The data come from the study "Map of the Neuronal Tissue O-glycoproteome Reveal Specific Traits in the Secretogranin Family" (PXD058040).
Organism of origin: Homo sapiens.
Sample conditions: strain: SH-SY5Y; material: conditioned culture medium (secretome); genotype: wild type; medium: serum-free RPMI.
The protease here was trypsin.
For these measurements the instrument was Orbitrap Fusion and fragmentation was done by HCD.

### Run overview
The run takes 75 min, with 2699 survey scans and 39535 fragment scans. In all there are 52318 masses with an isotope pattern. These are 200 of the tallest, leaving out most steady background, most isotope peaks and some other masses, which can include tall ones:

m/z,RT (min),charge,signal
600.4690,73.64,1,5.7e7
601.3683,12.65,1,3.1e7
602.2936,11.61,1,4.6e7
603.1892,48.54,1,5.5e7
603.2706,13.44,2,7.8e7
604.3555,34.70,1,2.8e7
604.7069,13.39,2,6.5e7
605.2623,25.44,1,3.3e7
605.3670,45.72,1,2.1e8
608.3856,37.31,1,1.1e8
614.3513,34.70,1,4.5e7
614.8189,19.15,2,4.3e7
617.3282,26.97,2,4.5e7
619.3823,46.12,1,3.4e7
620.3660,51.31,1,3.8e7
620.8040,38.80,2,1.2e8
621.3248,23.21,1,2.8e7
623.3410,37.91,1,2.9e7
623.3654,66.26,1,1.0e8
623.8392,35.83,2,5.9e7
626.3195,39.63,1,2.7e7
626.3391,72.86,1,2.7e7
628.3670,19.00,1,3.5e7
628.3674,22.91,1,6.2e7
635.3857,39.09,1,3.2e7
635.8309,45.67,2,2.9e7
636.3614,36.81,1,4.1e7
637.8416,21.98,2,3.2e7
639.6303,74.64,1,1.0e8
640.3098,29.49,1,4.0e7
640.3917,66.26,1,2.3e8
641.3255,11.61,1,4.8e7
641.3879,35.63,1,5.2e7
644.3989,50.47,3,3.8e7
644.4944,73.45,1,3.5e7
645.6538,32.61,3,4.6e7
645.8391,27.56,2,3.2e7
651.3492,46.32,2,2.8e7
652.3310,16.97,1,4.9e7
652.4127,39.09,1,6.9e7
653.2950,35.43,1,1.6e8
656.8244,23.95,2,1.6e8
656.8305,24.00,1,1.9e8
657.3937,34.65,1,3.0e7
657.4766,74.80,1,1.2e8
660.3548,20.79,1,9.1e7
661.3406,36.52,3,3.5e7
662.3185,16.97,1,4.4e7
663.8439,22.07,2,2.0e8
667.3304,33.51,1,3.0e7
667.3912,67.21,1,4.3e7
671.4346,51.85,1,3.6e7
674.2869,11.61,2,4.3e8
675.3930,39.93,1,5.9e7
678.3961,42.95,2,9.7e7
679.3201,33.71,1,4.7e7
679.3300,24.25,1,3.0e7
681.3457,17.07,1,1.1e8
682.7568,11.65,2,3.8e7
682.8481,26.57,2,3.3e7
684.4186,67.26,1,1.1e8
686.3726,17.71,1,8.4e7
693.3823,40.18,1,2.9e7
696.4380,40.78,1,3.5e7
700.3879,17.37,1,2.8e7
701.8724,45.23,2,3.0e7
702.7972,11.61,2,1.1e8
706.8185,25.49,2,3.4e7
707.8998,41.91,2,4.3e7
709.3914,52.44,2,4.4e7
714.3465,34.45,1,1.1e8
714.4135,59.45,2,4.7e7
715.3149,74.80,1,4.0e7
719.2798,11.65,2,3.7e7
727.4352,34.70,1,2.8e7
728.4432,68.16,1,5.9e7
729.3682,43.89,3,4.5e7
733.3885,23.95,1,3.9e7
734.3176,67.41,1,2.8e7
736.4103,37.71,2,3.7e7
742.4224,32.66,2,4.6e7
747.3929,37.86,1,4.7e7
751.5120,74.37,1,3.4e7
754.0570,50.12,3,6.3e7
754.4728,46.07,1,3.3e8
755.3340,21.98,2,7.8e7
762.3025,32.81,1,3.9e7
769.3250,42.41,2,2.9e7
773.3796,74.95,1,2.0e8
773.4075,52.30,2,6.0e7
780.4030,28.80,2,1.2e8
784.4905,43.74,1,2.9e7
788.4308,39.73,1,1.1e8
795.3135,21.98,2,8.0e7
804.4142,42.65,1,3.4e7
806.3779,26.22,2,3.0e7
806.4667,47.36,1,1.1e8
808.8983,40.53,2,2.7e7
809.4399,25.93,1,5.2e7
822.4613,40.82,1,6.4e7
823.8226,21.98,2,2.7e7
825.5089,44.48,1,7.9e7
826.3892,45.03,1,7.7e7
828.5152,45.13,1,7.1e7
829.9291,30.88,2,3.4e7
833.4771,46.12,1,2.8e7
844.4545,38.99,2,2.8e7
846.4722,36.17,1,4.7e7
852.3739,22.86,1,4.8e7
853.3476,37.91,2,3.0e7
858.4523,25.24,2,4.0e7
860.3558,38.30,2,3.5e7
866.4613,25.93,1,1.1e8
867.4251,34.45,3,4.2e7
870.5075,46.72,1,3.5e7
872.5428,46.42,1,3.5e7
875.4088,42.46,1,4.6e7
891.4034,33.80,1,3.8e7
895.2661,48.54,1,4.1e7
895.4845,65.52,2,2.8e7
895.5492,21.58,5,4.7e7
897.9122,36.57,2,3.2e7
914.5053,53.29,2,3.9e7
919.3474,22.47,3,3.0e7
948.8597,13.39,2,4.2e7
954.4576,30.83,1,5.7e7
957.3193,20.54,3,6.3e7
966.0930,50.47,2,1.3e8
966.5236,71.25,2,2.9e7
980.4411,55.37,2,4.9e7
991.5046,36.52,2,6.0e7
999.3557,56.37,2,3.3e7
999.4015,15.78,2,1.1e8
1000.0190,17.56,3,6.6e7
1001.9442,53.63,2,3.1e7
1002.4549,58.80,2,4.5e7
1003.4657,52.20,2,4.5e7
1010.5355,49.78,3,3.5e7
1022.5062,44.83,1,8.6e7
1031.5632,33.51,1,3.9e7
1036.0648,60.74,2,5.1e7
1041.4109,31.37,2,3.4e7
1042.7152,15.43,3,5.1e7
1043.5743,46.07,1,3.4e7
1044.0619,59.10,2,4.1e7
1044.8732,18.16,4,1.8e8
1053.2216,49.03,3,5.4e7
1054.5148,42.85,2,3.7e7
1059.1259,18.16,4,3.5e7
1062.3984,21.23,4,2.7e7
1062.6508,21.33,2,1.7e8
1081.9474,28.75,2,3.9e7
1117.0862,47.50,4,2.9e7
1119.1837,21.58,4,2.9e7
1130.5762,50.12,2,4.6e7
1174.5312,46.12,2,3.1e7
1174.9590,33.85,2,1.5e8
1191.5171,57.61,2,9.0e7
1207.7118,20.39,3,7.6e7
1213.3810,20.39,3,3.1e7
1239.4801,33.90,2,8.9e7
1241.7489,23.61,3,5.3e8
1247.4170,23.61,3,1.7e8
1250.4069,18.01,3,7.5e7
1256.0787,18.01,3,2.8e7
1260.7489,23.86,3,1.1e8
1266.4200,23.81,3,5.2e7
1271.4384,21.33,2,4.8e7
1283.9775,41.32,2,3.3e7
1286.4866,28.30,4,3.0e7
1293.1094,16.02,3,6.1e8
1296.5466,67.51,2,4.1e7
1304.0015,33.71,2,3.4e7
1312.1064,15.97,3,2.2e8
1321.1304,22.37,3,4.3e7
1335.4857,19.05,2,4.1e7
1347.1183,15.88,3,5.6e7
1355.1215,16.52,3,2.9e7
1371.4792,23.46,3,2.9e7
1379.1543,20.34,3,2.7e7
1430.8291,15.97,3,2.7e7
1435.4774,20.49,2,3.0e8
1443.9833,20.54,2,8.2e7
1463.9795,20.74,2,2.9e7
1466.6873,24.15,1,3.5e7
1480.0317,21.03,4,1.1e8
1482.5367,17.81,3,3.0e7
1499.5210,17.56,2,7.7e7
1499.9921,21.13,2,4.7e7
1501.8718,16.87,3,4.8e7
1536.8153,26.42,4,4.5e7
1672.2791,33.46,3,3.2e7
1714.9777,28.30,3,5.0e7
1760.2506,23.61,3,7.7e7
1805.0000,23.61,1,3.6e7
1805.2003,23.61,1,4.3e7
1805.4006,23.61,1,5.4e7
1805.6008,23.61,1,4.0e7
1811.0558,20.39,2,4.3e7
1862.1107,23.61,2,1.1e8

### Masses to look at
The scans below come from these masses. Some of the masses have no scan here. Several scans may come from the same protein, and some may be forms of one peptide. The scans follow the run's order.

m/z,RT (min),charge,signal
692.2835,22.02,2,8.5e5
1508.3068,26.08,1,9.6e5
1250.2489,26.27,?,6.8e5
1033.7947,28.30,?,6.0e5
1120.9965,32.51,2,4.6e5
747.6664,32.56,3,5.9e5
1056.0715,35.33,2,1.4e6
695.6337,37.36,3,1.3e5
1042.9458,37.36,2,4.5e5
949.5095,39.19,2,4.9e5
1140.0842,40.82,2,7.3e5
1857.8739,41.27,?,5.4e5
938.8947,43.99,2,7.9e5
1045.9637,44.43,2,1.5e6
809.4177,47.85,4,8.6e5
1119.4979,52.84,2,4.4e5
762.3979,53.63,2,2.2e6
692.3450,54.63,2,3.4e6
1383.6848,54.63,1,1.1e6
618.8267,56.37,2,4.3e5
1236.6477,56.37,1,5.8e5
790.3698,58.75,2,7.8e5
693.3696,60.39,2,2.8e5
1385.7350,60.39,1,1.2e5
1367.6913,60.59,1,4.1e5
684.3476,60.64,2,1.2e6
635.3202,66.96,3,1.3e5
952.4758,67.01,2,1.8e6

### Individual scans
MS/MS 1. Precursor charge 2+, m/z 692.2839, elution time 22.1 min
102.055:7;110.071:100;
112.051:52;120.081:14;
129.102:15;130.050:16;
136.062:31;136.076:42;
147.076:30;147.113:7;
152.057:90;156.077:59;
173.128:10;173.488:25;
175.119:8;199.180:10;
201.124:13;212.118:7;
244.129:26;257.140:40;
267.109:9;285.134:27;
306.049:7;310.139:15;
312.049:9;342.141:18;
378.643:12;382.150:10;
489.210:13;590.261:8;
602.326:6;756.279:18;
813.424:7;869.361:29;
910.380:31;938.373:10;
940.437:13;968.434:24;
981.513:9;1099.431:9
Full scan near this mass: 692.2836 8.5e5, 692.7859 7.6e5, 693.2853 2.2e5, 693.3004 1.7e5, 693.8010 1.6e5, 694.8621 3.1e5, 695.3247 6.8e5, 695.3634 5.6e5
Top candidate: HFDGSYSTFGEH (confidence 99%)
Fragment annotation:
y1 156.08
y3 342.14
y4 489.21
y5 590.26
b2 285.13
y2-H2O 267.11
b3-H2O 382.15
a2 257.14
Imm-E 102.06
Imm-H 110.07
Imm-F 120.08
Imm-Y 136.08

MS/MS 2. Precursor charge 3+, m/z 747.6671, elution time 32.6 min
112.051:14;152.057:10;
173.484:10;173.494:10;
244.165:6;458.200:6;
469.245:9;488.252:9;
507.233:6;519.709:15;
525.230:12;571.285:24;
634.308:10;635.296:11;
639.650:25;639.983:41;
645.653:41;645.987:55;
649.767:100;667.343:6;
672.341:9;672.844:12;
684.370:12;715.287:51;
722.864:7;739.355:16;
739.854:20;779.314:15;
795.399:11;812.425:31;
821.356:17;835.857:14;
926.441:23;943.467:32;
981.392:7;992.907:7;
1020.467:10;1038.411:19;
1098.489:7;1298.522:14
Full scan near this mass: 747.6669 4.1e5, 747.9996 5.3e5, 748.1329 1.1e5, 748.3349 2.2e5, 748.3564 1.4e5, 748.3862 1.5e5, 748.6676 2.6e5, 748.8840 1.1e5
Top candidate: NTQNLLQMPYGC[+57.0215]GEQNM[+15.9949]AR (confidence 99%)
Fragment annotation:
y4 507.23
y5 635.30
y7 821.36
y8 981.39
y9 1038.41
y9++ 519.71
y11 1298.52
y11++ 649.77
y12++ 715.29
y13++ 779.31
y14++ 835.86
b4 458.20
b5 571.29
b6 684.37
b7 812.43
b8 943.47
b6-NH3 667.34
b7-NH3 795.40
b8-NH3 926.44

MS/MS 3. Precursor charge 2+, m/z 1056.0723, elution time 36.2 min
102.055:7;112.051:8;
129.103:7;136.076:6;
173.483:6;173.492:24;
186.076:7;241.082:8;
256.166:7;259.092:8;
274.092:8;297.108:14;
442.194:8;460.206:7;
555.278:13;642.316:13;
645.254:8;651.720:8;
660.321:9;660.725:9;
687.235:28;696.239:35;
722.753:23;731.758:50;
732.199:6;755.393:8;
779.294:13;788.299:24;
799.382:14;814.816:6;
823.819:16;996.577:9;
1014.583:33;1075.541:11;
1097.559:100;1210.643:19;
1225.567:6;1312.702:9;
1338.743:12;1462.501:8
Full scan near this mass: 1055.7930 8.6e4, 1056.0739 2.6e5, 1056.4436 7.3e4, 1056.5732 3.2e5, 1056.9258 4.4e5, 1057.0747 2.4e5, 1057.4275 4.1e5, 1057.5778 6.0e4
Top candidate: [+57.0215]-VSESLSLKLPPNVVEESAR (confidence 35%)
Fragment annotation:
y10 1097.56
y11 1210.64
y12 1338.74
b4 460.21
b6 660.32
b9 1014.58
b4-H2O 442.19
b5-H2O 555.28
b6-H2O 642.32
b7-H2O 755.39
b9-H2O 996.58
a1 129.10
Imm-E 102.06

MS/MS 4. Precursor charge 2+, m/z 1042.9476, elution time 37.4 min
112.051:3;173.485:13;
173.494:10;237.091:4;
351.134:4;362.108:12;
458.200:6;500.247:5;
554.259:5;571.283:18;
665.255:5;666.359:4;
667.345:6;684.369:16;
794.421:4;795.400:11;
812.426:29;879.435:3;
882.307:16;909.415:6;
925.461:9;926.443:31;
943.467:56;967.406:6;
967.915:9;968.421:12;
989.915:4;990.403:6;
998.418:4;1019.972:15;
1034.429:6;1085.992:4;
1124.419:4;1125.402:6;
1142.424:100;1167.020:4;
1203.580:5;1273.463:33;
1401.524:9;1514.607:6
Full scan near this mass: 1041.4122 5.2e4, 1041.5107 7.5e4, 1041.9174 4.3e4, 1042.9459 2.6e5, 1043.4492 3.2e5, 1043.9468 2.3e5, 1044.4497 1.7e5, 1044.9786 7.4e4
Against scan 2, this peptide measures about 156.10 Da lighter. Recurring here: scan 2's b4, b5, b6, b7 and b8. Moved by the same mass: that scan's y4 to 351.13 (y3 here), y7 to 665.26 (y6 here), y9 to 882.31 (y8 here), y11 to 1142.42 (y10 here).
Top candidate: NTQNLLQMPYGC[+57.0215]GEQNM[+15.9949]A (confidence 99%)
Fragment annotation:
y2 237.09
y3 351.13
y6 665.26
y8 882.31
y10 1142.42
y11 1273.46
y12 1401.52
y13 1514.61
b4 458.20
b5 571.28
b6 684.37
b7 812.43
b8 943.47
b10 1203.58
y10-H2O 1124.42
y10-NH3 1125.40
b5-NH3 554.26
b6-H2O 666.36
b6-NH3 667.35
b7-H2O 794.42
b7-NH3 795.40
b8-H2O 925.46
b8-NH3 926.44
parent-NH3++ 1034.43

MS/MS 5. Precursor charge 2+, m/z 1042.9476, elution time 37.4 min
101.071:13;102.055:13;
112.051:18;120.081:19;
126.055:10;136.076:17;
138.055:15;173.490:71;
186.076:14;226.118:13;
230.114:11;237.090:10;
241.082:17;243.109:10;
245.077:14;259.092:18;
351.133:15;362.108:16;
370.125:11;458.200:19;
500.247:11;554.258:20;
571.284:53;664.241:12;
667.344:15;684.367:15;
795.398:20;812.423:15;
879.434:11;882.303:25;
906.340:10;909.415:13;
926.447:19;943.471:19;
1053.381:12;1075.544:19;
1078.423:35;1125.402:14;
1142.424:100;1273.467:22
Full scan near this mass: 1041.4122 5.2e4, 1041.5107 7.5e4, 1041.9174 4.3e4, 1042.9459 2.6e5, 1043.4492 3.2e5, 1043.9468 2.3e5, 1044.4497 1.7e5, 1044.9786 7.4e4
Same precursor as scan 4 and at about the same time. The peaks in common include that scan's b6, b7, b8, y2, y3, y8, y10 and y11.
Top candidate: NTQNLLQMPYGC[+57.0215]GEQNM[+15.9949]A (confidence 90%)
Fragment annotation:
y2 237.09
y3 351.13
y8 882.30
y10 1142.42
y11 1273.47
b4 458.20
b5 571.28
b6 684.37
b7 812.42
b8 943.47
y10-CH4SO 1078.42
y10-NH3 1125.40
b5-NH3 554.26
b6-NH3 667.34
b7-NH3 795.40
b8-NH3 926.45
internal TQ 230.11
internal QN 243.11
internal PYGC[+57.0215]GE 664.24
Imm-Q 101.07
Imm-E 102.06
Imm-Y 136.08

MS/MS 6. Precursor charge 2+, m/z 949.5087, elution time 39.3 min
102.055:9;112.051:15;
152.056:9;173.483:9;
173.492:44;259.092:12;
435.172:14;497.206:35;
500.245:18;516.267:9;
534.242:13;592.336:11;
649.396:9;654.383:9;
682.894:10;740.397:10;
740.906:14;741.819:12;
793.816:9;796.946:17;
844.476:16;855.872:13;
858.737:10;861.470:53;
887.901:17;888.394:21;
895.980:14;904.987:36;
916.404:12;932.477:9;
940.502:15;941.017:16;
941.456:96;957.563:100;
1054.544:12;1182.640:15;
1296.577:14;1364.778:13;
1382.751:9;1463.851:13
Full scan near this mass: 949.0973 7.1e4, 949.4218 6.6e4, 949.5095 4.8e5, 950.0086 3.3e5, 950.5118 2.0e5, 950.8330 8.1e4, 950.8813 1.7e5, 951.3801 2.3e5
Top candidate: VSESLSLKLPPNVVEESA (confidence 99%)
Fragment annotation:
y4 435.17
y5 534.24
y9 941.46
y10 1054.54
y11 1182.64
y13 1382.75
b5 516.27
b8 844.48
b9 957.56
b13 1364.78
b13++ 682.89
b14 1463.85
b15++ 796.95
b16++ 861.47
b17++ 904.99
b17-H2O++ 895.98
parent-H2O++ 940.50
internal EE 259.09
Imm-E 102.06

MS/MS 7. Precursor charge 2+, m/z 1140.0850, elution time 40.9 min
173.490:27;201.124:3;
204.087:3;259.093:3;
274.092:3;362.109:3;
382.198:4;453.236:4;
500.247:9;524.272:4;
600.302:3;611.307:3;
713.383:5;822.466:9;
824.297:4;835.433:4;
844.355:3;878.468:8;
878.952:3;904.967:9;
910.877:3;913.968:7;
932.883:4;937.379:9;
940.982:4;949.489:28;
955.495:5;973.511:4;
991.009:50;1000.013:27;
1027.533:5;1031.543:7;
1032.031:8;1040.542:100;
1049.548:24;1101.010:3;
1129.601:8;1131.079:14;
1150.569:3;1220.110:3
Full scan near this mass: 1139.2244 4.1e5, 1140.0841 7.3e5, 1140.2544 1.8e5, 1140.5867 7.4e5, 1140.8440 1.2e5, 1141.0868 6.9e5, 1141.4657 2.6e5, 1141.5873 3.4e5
Top candidate: AVDQSVLLM[+15.9949]RPEAELSAATVY (confidence 99%)
Fragment annotation:
y3 382.20
y4 453.24
y5 524.27
y6 611.31
y11 1150.57
b6 600.30
b7 713.38
b9 973.51
b10 1129.60
b17++ 913.97
b18++ 949.49
b19++ 1000.01
b20++ 1049.55
y8-H2O 835.43
b9-H2O 955.50
b17-H2O++ 904.97
b18-NH3++ 940.98
b19-H2O++ 991.01
b20-H2O++ 1040.54
parent-H2O++ 1131.08
internal LS 201.12

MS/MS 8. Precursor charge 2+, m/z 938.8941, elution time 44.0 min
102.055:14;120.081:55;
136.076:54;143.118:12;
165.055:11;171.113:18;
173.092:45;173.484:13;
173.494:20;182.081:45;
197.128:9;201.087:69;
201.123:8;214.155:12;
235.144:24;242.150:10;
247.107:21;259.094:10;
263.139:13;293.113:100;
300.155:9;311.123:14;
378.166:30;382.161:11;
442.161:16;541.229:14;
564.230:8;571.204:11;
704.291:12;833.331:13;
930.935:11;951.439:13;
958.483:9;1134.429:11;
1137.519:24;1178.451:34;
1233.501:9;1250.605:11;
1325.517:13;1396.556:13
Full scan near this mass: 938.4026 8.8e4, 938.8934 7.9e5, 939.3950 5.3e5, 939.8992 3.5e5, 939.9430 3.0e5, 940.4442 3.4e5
Top candidate: VYDYYETDEFAVAEY (confidence 99%)
Fragment annotation:
y1 182.08
y2 311.12
y3 382.16
b2 263.14
b3 378.17
b4 541.23
b5 704.29
b6 833.33
b9 1178.45
b10 1325.52
b11 1396.56
y2-H2O 293.11
a2 235.14
internal AV-CO 143.12
internal AV 171.11
internal AE-CO 173.09
internal AE 201.09
internal AVA 242.15
internal VAE 300.16
internal YDY 442.16
internal DYYE 571.20
Imm-E 102.06
Imm-F 120.08
Imm-Y 136.08

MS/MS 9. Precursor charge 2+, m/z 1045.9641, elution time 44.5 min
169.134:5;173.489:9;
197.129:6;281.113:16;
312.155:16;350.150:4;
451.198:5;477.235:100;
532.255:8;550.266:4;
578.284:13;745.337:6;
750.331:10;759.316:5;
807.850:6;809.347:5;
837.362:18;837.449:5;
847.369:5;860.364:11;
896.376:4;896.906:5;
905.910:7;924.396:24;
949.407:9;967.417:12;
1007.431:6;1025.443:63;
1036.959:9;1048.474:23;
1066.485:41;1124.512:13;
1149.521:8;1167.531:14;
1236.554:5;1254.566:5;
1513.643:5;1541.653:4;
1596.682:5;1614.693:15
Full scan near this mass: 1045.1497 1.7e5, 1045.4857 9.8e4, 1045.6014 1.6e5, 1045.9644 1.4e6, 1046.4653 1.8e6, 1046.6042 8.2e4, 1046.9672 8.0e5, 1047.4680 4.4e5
Top candidate: YWTVGSDSAVTSSGDTPVDF (confidence 99%)
Fragment annotation:
y2 281.11
y4 477.24
y5 578.28
y7 750.33
y8 837.36
y9 924.40
y10 1025.44
y11 1124.51
y16 1541.65
b2 350.15
b3 451.20
b4 550.27
b7 809.35
b8 896.38
b9 967.42
b10 1066.49
b11 1167.53
b12 1254.57
b15 1513.64
b16 1614.69
y10-H2O 1007.43
b4-H2O 532.26
b9-H2O 949.41
b10-H2O 1048.47
b11-H2O 1149.52
b12-H2O 1236.55
b16-H2O 1596.68
parent-H2O++ 1036.96
internal PV-CO 169.13
internal PV 197.13
internal PVD 312.16

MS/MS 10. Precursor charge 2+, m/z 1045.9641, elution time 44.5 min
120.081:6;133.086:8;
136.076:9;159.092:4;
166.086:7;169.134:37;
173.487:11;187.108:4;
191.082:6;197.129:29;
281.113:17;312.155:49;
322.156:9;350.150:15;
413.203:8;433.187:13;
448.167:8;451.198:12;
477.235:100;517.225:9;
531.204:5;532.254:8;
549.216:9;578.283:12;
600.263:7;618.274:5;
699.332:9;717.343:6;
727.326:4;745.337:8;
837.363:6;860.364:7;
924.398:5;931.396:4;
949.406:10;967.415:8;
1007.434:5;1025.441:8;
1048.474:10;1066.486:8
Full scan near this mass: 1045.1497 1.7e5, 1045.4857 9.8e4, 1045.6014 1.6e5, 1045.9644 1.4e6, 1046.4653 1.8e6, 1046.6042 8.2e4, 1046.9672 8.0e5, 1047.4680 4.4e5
The same precursor as scan 9 and at about the same time. The peaks in common include that scan's b9, b10, y2, y4, y5, y8, y9 and y10.
Top candidate: YWTVGSDSAVTSSGDTPVDF (confidence 99%)
Fragment annotation:
y1 166.09
y2 281.11
y4 477.24
y5 578.28
y8 837.36
y9 924.40
y10 1025.44
b2 350.15
b3 451.20
b9 967.42
b10 1066.49
y10-H2O 1007.43
b3-H2O 433.19
b4-H2O 532.25
b9-H2O 949.41
b10-H2O 1048.47
a2 322.16
internal PV-CO 169.13
internal PV 197.13
internal PVD 312.16
internal DTPV 413.20
Imm-F 120.08
Imm-Y 136.08
Imm-W 159.09

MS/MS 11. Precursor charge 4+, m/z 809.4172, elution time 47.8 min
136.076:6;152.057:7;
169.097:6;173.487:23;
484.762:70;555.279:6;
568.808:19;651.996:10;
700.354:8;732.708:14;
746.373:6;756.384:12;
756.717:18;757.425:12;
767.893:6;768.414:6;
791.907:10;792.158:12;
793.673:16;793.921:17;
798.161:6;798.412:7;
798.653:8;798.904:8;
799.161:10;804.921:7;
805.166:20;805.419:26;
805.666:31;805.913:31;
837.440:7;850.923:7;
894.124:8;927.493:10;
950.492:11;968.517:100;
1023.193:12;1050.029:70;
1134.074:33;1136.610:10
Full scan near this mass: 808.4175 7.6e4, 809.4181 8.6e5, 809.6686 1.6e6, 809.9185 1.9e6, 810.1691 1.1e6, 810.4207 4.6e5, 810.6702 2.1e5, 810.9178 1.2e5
Top candidate: APSAEVEM[+15.9949]TAYVILAHVTAQPAPNPEDLKR (confidence 60%)
Fragment annotation:
y6 757.43
y8 968.52
y8++ 484.76
y10 1136.61
y10++ 568.81
y14++ 768.41
y24+++ 894.12
b2 169.10
b6 555.28
b20++ 1050.03
b22++ 1134.07
parent-H2O++++ 804.92
parent-NH3++++ 805.17
Imm-Y 136.08
parent-NH3++++ M+1 805.42
parent-NH3++++ M+2 805.67
parent-NH3++++ M+3 805.91

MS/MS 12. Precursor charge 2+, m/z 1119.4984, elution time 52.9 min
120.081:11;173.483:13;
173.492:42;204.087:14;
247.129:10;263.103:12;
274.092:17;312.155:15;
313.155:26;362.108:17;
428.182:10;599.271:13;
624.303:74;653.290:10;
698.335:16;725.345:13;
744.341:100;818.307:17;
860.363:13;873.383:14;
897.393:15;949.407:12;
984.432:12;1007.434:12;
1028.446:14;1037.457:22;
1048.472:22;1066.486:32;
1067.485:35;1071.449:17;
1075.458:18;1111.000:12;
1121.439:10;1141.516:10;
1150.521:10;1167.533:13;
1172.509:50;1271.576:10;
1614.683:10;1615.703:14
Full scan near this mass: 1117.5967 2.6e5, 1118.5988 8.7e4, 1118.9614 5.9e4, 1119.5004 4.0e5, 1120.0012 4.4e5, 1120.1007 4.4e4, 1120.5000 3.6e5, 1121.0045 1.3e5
Against scan 9, this peptide measures about 147.07 Da heavier. Shared peaks include that scan's b10, b11 and b16. Shifted by that mass: that scan's y2 to 428.18 (y3 here), y4 to 624.30 (y5 here), y5 to 725.35 (y6 here), y7 to 897.39 (y8 here), y8 to 984.43 (y9 here).
Top candidate: YWTVGSDSAVTSSGDTPVDFF (confidence 90%)
Fragment annotation:
y2 313.16
y3 428.18
y5 624.30
y6 725.35
y8 897.39
y9 984.43
y11 1172.51
y12 1271.58
b10 1066.49
b11 1167.53
b16 1614.68
b9-H2O 949.41
b10-H2O 1048.47
internal DF 263.10
internal PVD 312.16
Imm-F 120.08
b10 M+1 1067.49

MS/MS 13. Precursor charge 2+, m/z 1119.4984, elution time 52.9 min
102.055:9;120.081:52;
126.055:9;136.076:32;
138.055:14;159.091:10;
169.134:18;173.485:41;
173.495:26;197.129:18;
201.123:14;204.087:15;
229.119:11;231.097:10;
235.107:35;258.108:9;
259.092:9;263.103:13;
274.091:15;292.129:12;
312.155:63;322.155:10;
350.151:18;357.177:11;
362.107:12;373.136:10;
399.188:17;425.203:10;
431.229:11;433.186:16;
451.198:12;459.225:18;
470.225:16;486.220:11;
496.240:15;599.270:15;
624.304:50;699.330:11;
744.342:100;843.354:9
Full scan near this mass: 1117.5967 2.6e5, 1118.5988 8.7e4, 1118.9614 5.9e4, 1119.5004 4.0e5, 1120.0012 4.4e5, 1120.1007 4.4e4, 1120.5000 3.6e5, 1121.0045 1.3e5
Compared with scan 9, the neutral mass is about 147.07 Da heavier. The peaks in common include that scan's b2 and b3. Moved by the same mass: that scan's y4 to 624.30 (y5 here).
Top candidate: YWTVGSDSAVTSSGDTPVDFF (confidence 60%)
Fragment annotation:
y5 624.30
b2 350.15
b3 451.20
b3-H2O 433.19
a2 322.16
internal PVD 312.16
internal PVDF 459.23
Imm-F 120.08
Imm-Y 136.08
Imm-W 159.09

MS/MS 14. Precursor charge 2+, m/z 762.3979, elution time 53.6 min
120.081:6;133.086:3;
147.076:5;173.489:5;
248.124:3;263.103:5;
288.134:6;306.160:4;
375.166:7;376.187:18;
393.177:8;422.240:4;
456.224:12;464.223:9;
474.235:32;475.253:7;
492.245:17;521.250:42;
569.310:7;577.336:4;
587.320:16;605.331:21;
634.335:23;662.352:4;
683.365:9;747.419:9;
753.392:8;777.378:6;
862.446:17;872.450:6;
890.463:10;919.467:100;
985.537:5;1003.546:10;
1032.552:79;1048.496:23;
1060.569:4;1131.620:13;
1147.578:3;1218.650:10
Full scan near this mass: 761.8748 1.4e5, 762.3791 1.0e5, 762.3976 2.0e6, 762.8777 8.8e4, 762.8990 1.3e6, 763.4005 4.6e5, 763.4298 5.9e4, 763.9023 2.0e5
Top candidate: ASFSVLGDILGSAMR (confidence 99%)
Fragment annotation:
y2 306.16
y5 521.25
y6 634.34
y7 747.42
y8 862.45
y9 919.47
y10 1032.55
y11 1131.62
y13++ 683.37
b4 393.18
b5 492.25
b6 605.33
b7 662.35
b8 777.38
b9 890.46
b10 1003.55
b11 1060.57
b3-H2O 288.13
b4-H2O 375.17
b5-H2O 474.24
b6-H2O 587.32
b9-H2O 872.45
b10-H2O 985.54
a6 577.34
parent-H2O++ 753.39
Imm-F 120.08

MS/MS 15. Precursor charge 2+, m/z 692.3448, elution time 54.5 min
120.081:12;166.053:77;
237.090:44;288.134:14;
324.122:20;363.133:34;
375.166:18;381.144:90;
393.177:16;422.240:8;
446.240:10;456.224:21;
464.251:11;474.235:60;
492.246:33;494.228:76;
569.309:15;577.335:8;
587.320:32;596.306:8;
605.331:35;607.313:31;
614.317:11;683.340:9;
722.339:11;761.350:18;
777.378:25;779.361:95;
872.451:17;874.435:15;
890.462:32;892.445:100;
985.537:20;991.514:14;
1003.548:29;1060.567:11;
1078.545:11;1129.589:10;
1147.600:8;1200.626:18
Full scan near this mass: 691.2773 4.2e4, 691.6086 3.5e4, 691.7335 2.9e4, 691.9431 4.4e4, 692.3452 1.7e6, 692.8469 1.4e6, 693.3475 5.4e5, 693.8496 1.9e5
Relative to scan 14, this peptide measures about 140.11 Da lighter. The peaks in common include that scan's b4, b5, b6, b8, b9, b10 and b11. Shifted by that mass: scan 14's y2 to 166.05 (y1 here), y5 to 381.14 (y4 here), y6 to 494.23 (y5 here), y7 to 607.31 (y6 here), y8 to 722.34 (y7 here).
Top candidate: ASFSVLGDILGSAM[+15.9949] (confidence 99%)
Fragment annotation:
y1 166.05
y2 237.09
y3 324.12
y4 381.14
y5 494.23
y6 607.31
y7 722.34
y8 779.36
y9 892.45
y10 991.51
y11 1078.55
b4 393.18
b5 492.25
b6 605.33
b8 777.38
b9 890.46
b10 1003.55
b11 1060.57
b12 1147.60
y4-H2O 363.13
y8-H2O 761.35
y9-H2O 874.44
b3-H2O 288.13
b4-H2O 375.17
b5-H2O 474.24
b6-H2O 587.32
b9-H2O 872.45
b10-H2O 985.54
b12-H2O 1129.59
b13-H2O 1200.63
a5 464.25
a6 577.34
parent-H2O++ 683.34
Imm-F 120.08

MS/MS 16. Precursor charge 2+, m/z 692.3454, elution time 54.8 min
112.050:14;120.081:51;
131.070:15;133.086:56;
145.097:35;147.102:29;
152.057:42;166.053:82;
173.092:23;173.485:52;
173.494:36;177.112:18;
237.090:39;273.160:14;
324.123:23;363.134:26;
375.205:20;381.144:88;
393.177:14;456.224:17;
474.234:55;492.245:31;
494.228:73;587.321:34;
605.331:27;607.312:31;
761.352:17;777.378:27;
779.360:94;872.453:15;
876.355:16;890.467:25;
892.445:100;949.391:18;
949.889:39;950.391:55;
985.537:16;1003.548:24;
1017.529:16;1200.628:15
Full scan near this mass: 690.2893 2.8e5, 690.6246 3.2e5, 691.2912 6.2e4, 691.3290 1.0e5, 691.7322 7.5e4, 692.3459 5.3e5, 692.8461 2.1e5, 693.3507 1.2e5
Same precursor as scan 15 and at about the same time. The peaks in common include that scan's y1, y2, y3, y4, y5, y6, y8 and y9.
Top candidate: ASFSVLGDILGSAM[+15.9949] (confidence 99%)
Fragment annotation:
y1 166.05
y2 237.09
y3 324.12
y4 381.14
y5 494.23
y6 607.31
y8 779.36
y9 892.45
b4 393.18
b5 492.25
b6 605.33
b8 777.38
b9 890.47
b10 1003.55
y2-CH4SO 173.09
y4-H2O 363.13
y8-H2O 761.35
b5-H2O 474.23
b6-H2O 587.32
b9-H2O 872.45
b10-H2O 985.54
b13-H2O 1200.63
Imm-F 120.08

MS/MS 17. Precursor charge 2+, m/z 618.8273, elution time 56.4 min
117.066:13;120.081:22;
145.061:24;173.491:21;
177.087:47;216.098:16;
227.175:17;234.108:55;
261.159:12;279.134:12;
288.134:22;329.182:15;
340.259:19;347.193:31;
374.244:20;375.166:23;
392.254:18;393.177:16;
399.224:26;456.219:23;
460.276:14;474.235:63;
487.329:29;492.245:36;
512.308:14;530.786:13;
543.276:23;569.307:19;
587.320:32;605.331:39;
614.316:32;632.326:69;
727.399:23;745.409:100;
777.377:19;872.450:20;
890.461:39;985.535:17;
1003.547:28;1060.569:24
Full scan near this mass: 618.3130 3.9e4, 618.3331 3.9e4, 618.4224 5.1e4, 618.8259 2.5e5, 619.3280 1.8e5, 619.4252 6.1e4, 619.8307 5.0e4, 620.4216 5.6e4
Relative to scan 14, the neutral mass is about 287.14 Da lighter. The peaks in common include that scan's b4, b5, b6, b8, b9, b10 and b11. Moved by the same mass: that scan's y5 to 234.11 (y3 here), y6 to 347.19 (y4 here), y7 to 460.28 (y5 here), y9 to 632.33 (y7 here), y10 to 745.41 (y8 here).
Top candidate: ASFSVLGDILGSA (confidence 99%)
Fragment annotation:
y2 177.09
y3 234.11
y4 347.19
y5 460.28
y7 632.33
y8 745.41
b4 393.18
b5 492.25
b6 605.33
b8 777.38
b9 890.46
b10 1003.55
b11 1060.57
y3-H2O 216.10
y4-H2O 329.18
y7-H2O 614.32
y8-H2O 727.40
b3-H2O 288.13
b4-H2O 375.17
b5-H2O 474.24
b6-H2O 587.32
b9-H2O 872.45
b10-H2O 985.54
internal GS-CO 117.07
internal GS 145.06
internal IL 227.18
internal LGDI 399.22
Imm-F 120.08

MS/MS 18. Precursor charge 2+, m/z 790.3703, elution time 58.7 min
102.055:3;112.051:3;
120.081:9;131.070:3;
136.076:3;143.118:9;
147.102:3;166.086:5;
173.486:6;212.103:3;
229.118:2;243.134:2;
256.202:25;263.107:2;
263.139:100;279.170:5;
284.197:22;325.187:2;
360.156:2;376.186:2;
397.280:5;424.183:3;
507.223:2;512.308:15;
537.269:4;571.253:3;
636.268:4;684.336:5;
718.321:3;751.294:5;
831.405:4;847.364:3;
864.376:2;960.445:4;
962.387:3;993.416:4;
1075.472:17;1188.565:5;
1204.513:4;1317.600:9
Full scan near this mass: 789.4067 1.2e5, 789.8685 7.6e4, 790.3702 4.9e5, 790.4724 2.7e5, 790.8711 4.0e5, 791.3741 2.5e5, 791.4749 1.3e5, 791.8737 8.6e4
Top candidate: IPNPDFFEDLEPF (confidence 99%)
Fragment annotation:
y1 166.09
y2 263.14
b3 325.19
b5 537.27
b6 684.34
b7 831.41
b8 960.45
b9 1075.47
b10 1188.57
b11 1317.60
internal PN 212.10
internal DL 229.12
internal LE 243.13
internal PDF 360.16
internal FFE 424.18
internal PDFF 507.22
internal PNPDF 571.25
internal PDFFE 636.27
internal PNPDFF 718.32
internal PDFFED 751.29
Imm-E 102.06
Imm-F 120.08

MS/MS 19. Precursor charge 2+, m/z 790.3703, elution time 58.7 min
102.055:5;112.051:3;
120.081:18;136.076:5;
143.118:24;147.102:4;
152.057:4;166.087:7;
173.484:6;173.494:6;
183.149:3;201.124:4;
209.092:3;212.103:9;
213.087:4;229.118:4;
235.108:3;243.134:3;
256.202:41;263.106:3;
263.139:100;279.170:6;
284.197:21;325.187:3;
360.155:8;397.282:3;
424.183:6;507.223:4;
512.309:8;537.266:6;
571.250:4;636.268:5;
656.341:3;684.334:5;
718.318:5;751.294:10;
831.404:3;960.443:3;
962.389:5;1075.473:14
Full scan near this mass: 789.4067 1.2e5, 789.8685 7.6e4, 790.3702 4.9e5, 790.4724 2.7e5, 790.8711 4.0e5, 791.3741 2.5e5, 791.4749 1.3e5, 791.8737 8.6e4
Same precursor as scan 18 and at about the same time. Shared peaks include that scan's b3, b5, b6, b7, b8, b9, y1 and y2.
Top candidate: IPNPDFFEDLEPF (confidence 99%)
Fragment annotation:
y1 166.09
y2 263.14
b3 325.19
b5 537.27
b6 684.33
b7 831.40
b8 960.44
b9 1075.47
a2 183.15
a6 656.34
internal DL-CO 201.12
internal PN 212.10
internal PD 213.09
internal DL 229.12
internal LE 243.13
internal PDF 360.16
internal PNPD 424.18
internal PDFF 507.22
internal PNPDF 571.25
internal PDFFE 636.27
internal PNPDFF 718.32
internal PDFFED 751.29
Imm-E 102.06
Imm-F 120.08

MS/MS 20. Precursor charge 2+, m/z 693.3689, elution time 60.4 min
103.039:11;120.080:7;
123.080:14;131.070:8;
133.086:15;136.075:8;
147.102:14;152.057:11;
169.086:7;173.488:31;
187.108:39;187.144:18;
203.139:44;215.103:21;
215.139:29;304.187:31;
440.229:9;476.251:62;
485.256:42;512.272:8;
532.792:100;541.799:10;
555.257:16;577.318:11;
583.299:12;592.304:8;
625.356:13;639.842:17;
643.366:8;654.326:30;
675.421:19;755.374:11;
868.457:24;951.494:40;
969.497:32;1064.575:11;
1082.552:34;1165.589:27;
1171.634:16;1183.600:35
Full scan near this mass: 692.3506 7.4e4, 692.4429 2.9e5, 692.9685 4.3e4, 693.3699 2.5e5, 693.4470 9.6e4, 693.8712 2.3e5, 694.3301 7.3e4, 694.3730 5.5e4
Top candidate: DVPWGVDSLITLA (confidence 85%)
Fragment annotation:
y2 203.14
y3 304.19
y11 1171.63
b2 215.10
b5 555.26
b6 654.33
b10 1082.55
b11 1183.60
b11-H2O 1165.59
a2 187.11
internal VPWG 440.23

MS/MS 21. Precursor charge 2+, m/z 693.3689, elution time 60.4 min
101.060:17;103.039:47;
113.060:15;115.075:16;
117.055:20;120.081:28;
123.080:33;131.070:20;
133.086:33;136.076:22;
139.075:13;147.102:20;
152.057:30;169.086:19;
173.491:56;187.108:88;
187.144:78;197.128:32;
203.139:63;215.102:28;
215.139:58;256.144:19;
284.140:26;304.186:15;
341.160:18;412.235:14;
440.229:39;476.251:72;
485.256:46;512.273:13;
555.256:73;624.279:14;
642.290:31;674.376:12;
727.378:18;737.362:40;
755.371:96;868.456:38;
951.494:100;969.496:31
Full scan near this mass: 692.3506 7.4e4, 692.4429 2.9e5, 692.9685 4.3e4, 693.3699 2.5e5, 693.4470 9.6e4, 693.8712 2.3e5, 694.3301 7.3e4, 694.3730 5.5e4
Same precursor as scan 20 and at about the same time. The peaks in common include that scan's b2, b5, y2 and y3.
Top candidate: DVPWGVDSLITLA (confidence 65%)
Fragment annotation:
y2 203.14
y3 304.19
b2 215.10
b5 555.26
a2 187.11

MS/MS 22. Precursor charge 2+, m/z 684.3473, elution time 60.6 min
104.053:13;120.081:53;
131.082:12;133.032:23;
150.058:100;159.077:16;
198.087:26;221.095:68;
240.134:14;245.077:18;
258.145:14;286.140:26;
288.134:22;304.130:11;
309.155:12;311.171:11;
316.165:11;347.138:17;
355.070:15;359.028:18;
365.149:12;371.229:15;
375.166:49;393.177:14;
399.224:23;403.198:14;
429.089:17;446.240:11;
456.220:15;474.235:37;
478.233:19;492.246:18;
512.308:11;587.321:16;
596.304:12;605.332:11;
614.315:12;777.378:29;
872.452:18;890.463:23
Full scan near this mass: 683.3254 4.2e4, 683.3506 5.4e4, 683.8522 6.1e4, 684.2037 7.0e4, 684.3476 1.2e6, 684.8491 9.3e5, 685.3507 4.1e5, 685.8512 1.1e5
Relative to scan 15, the neutral mass is about 15.99 Da lighter. Recurring here: that scan's b4, b5, b6, b8 and b9. Moved by the same mass: scan 15's y1 to 150.06, y2 to 221.10, y4 to 365.15, y5 to 478.23.
Top candidate: ASFSVLGDILGSAM (confidence 99%)
Fragment annotation:
y1 150.06
y2 221.10
y4 365.15
y5 478.23
b2 159.08
b4 393.18
b5 492.25
b6 605.33
b8 777.38
b9 890.46
y4-H2O 347.14
b3-H2O 288.13
b4-H2O 375.17
b5-H2O 474.24
b6-H2O 587.32
b9-H2O 872.45
a2 131.08
internal LGS-H2O 240.13
internal LGS 258.15
internal LGD 286.14
internal ILGS 371.23
internal LGDI 399.22
Imm-M 104.05
Imm-F 120.08

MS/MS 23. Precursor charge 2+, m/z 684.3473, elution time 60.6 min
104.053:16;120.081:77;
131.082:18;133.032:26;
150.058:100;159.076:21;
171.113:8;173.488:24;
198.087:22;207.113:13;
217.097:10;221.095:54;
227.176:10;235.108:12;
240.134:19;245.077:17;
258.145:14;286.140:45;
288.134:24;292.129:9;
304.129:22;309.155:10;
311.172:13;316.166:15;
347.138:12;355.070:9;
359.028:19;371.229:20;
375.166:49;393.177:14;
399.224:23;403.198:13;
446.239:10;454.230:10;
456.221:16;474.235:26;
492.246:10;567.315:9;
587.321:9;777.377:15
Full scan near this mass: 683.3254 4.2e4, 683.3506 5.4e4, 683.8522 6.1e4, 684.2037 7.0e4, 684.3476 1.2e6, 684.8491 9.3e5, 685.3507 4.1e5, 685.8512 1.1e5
Same precursor as scan 22 and at about the same time. Recurring here: that scan's b2, b4, b5, b8, y1 and y2.
Top candidate: ASFSVLGDILGSAM (confidence 90%)
Fragment annotation:
y1 150.06
y2 221.10
b2 159.08
b4 393.18
b5 492.25
b8 777.38
y4-H2O 347.14
b3-H2O 288.13
b4-H2O 375.17
b5-H2O 474.24
b6-H2O 587.32
a2 131.08
internal LG 171.11
internal SF-CO 207.11
internal SF-H2O 217.10
internal IL 227.18
internal SF 235.11
internal LGS-H2O 240.13
internal LGS 258.15
internal LGD 286.14
internal ILGS 371.23
internal LGDI 399.22
Imm-M 104.05
Imm-F 120.08

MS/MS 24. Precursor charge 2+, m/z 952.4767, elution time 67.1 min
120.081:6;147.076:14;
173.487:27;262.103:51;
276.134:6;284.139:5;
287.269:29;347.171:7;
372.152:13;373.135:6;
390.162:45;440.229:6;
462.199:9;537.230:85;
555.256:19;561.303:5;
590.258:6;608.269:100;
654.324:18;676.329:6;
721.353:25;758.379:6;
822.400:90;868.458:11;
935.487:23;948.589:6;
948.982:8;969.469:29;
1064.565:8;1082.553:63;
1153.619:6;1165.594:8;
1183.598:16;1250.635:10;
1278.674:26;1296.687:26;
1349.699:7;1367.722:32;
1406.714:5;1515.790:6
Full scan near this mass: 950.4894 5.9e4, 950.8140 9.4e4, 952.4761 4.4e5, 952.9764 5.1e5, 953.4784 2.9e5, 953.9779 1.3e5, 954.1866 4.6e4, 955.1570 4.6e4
Against scan 20, the neutral mass is about 518.22 Da heavier. Shared peaks include scan 20's b5, b6, b10 and b11. Shifted by that mass: scan 20's y2 to 721.35 (y6 here), y3 to 822.40 (y7 here).
Top candidate: DVPWGVDSLITLAFQDQ (confidence 99%)
Fragment annotation:
y1 147.08
y2 262.10
y3 390.16
y4 537.23
y5 608.27
y6 721.35
y7 822.40
y8 935.49
y11 1250.64
y12 1349.70
y13 1406.71
b5 555.26
b6 654.32
b9 969.47
b10 1082.55
b11 1183.60
b12 1296.69
b13 1367.72
y3-H2O 372.15
y3-NH3 373.14
y5-H2O 590.26
b11-H2O 1165.59
b12-H2O 1278.67
internal FQ 276.13
internal PW 284.14
internal AFQ 347.17
internal VPWG 440.23
internal AFQD 462.20
Imm-F 120.08

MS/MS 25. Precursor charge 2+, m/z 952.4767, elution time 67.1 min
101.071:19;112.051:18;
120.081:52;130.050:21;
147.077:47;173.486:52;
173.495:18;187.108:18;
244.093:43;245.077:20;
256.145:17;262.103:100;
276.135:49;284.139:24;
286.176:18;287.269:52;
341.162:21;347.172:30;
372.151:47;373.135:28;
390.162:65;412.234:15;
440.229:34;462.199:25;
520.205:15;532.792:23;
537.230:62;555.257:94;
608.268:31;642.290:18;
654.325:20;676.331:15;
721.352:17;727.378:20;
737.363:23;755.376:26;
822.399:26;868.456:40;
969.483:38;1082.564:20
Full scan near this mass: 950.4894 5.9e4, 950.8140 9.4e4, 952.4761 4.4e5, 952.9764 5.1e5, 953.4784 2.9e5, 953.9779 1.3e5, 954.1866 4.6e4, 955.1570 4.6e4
Same precursor as scan 24 and at about the same time. Shared peaks include scan 24's b6, y1, y2, y3, y4, y5, y6 and y7.
Top candidate: DVPWGVDSLITLAFQDQ (confidence 99%)
Fragment annotation:
y1 147.08
y2 262.10
y3 390.16
y4 537.23
y5 608.27
y6 721.35
y7 822.40
b5 555.26
b6 654.33
y1-NH3 130.05
y2-H2O 244.09
y2-NH3 245.08
y3-H2O 372.15
y3-NH3 373.14
y4-NH3 520.21
a2 187.11
internal PW-CO 256.15
internal FQ 276.14
internal PW 284.14
internal TLA 286.18
internal PWG 341.16
internal AFQ 347.17
internal VPWG 440.23
internal AFQD 462.20
internal PWGVDS 642.29
Imm-Q 101.07
Imm-F 120.08

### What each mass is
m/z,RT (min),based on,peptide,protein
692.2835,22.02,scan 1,HFDGSYSTFGEH,"A2M of Bos taurus, a contaminant"
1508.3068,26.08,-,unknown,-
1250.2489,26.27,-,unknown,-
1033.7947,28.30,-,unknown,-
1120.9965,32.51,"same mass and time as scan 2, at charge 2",NTQNLLQMPYGC[+57.0215]GEQNM[+15.9949]AR,"A2M of Bos taurus, a contaminant"
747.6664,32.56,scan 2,NTQNLLQMPYGC[+57.0215]GEQNM[+15.9949]AR,"A2M of Bos taurus, a contaminant"
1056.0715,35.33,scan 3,[+57.0215]-VSESLSLKLPPNVVEESAR (only a guess),"A2M of Bos taurus, a contaminant, if the peptide is right"
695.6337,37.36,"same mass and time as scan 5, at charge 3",NTQNLLQMPYGC[+57.0215]GEQNM[+15.9949]A,"A2M of Bos taurus, a contaminant"
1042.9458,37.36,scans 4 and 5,NTQNLLQMPYGC[+57.0215]GEQNM[+15.9949]A,"A2M of Bos taurus, a contaminant"
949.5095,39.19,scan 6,VSESLSLKLPPNVVEESA,"A2M of Bos taurus, a contaminant"
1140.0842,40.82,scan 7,AVDQSVLLM[+15.9949]RPEAELSAATVY,"A2M of Bos taurus, a contaminant"
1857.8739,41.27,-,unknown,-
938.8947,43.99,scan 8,VYDYYETDEFAVAEY,"A2M of Bos taurus, a contaminant"
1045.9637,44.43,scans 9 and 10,YWTVGSDSAVTSSGDTPVDF,FSCN1
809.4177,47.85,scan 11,APSAEVEM[+15.9949]TAYVILAHVTAQPAPNPEDLKR (uncertain),"A2M of Bos taurus, a contaminant, if the peptide is right"
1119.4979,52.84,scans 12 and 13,YWTVGSDSAVTSSGDTPVDFF,FSCN1
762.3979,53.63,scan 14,ASFSVLGDILGSAMR,"A2M of Bos taurus, a contaminant"
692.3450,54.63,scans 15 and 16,ASFSVLGDILGSAM[+15.9949],"A2M of Bos taurus, a contaminant"
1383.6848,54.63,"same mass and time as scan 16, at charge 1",ASFSVLGDILGSAM[+15.9949],"A2M of Bos taurus, a contaminant"
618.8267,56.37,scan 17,ASFSVLGDILGSA,"A2M of Bos taurus, a contaminant"
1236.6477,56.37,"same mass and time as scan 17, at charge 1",ASFSVLGDILGSA,"A2M of Bos taurus, a contaminant"
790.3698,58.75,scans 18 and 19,IPNPDFFEDLEPF,CANX
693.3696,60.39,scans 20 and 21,DVPWGVDSLITLA,FSCN1
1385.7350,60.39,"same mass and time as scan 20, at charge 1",DVPWGVDSLITLA,FSCN1
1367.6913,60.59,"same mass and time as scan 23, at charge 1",ASFSVLGDILGSAM,"A2M of Bos taurus, a contaminant"
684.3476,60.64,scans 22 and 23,ASFSVLGDILGSAM,"A2M of Bos taurus, a contaminant"
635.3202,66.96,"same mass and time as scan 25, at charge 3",DVPWGVDSLITLAFQDQ,FSCN1
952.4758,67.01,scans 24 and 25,DVPWGVDSLITLAFQDQ,FSCN1

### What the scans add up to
- Scans 1, 2, 4, 5, 6, 7, 8, 14, 15, 16, 17, 22 and 23: 9 peptides of Alpha-2-macroglobulin (A2M, Q7SIH1, Bos taurus), a common contaminant. These scans cover residues 599-619, 964-981, 983-1016, 1057-1068 and 1485-1499 of its 1510 residues. Scans 3 and 11 may belong here too.
- Scans 9, 10, 12, 20, 24 and 25: 4 peptides of Fascin (FSCN1, Q16658). These scans cover residues 168-184 and 432-452 of its 493 residues. Scans 13 and 21 may belong here too.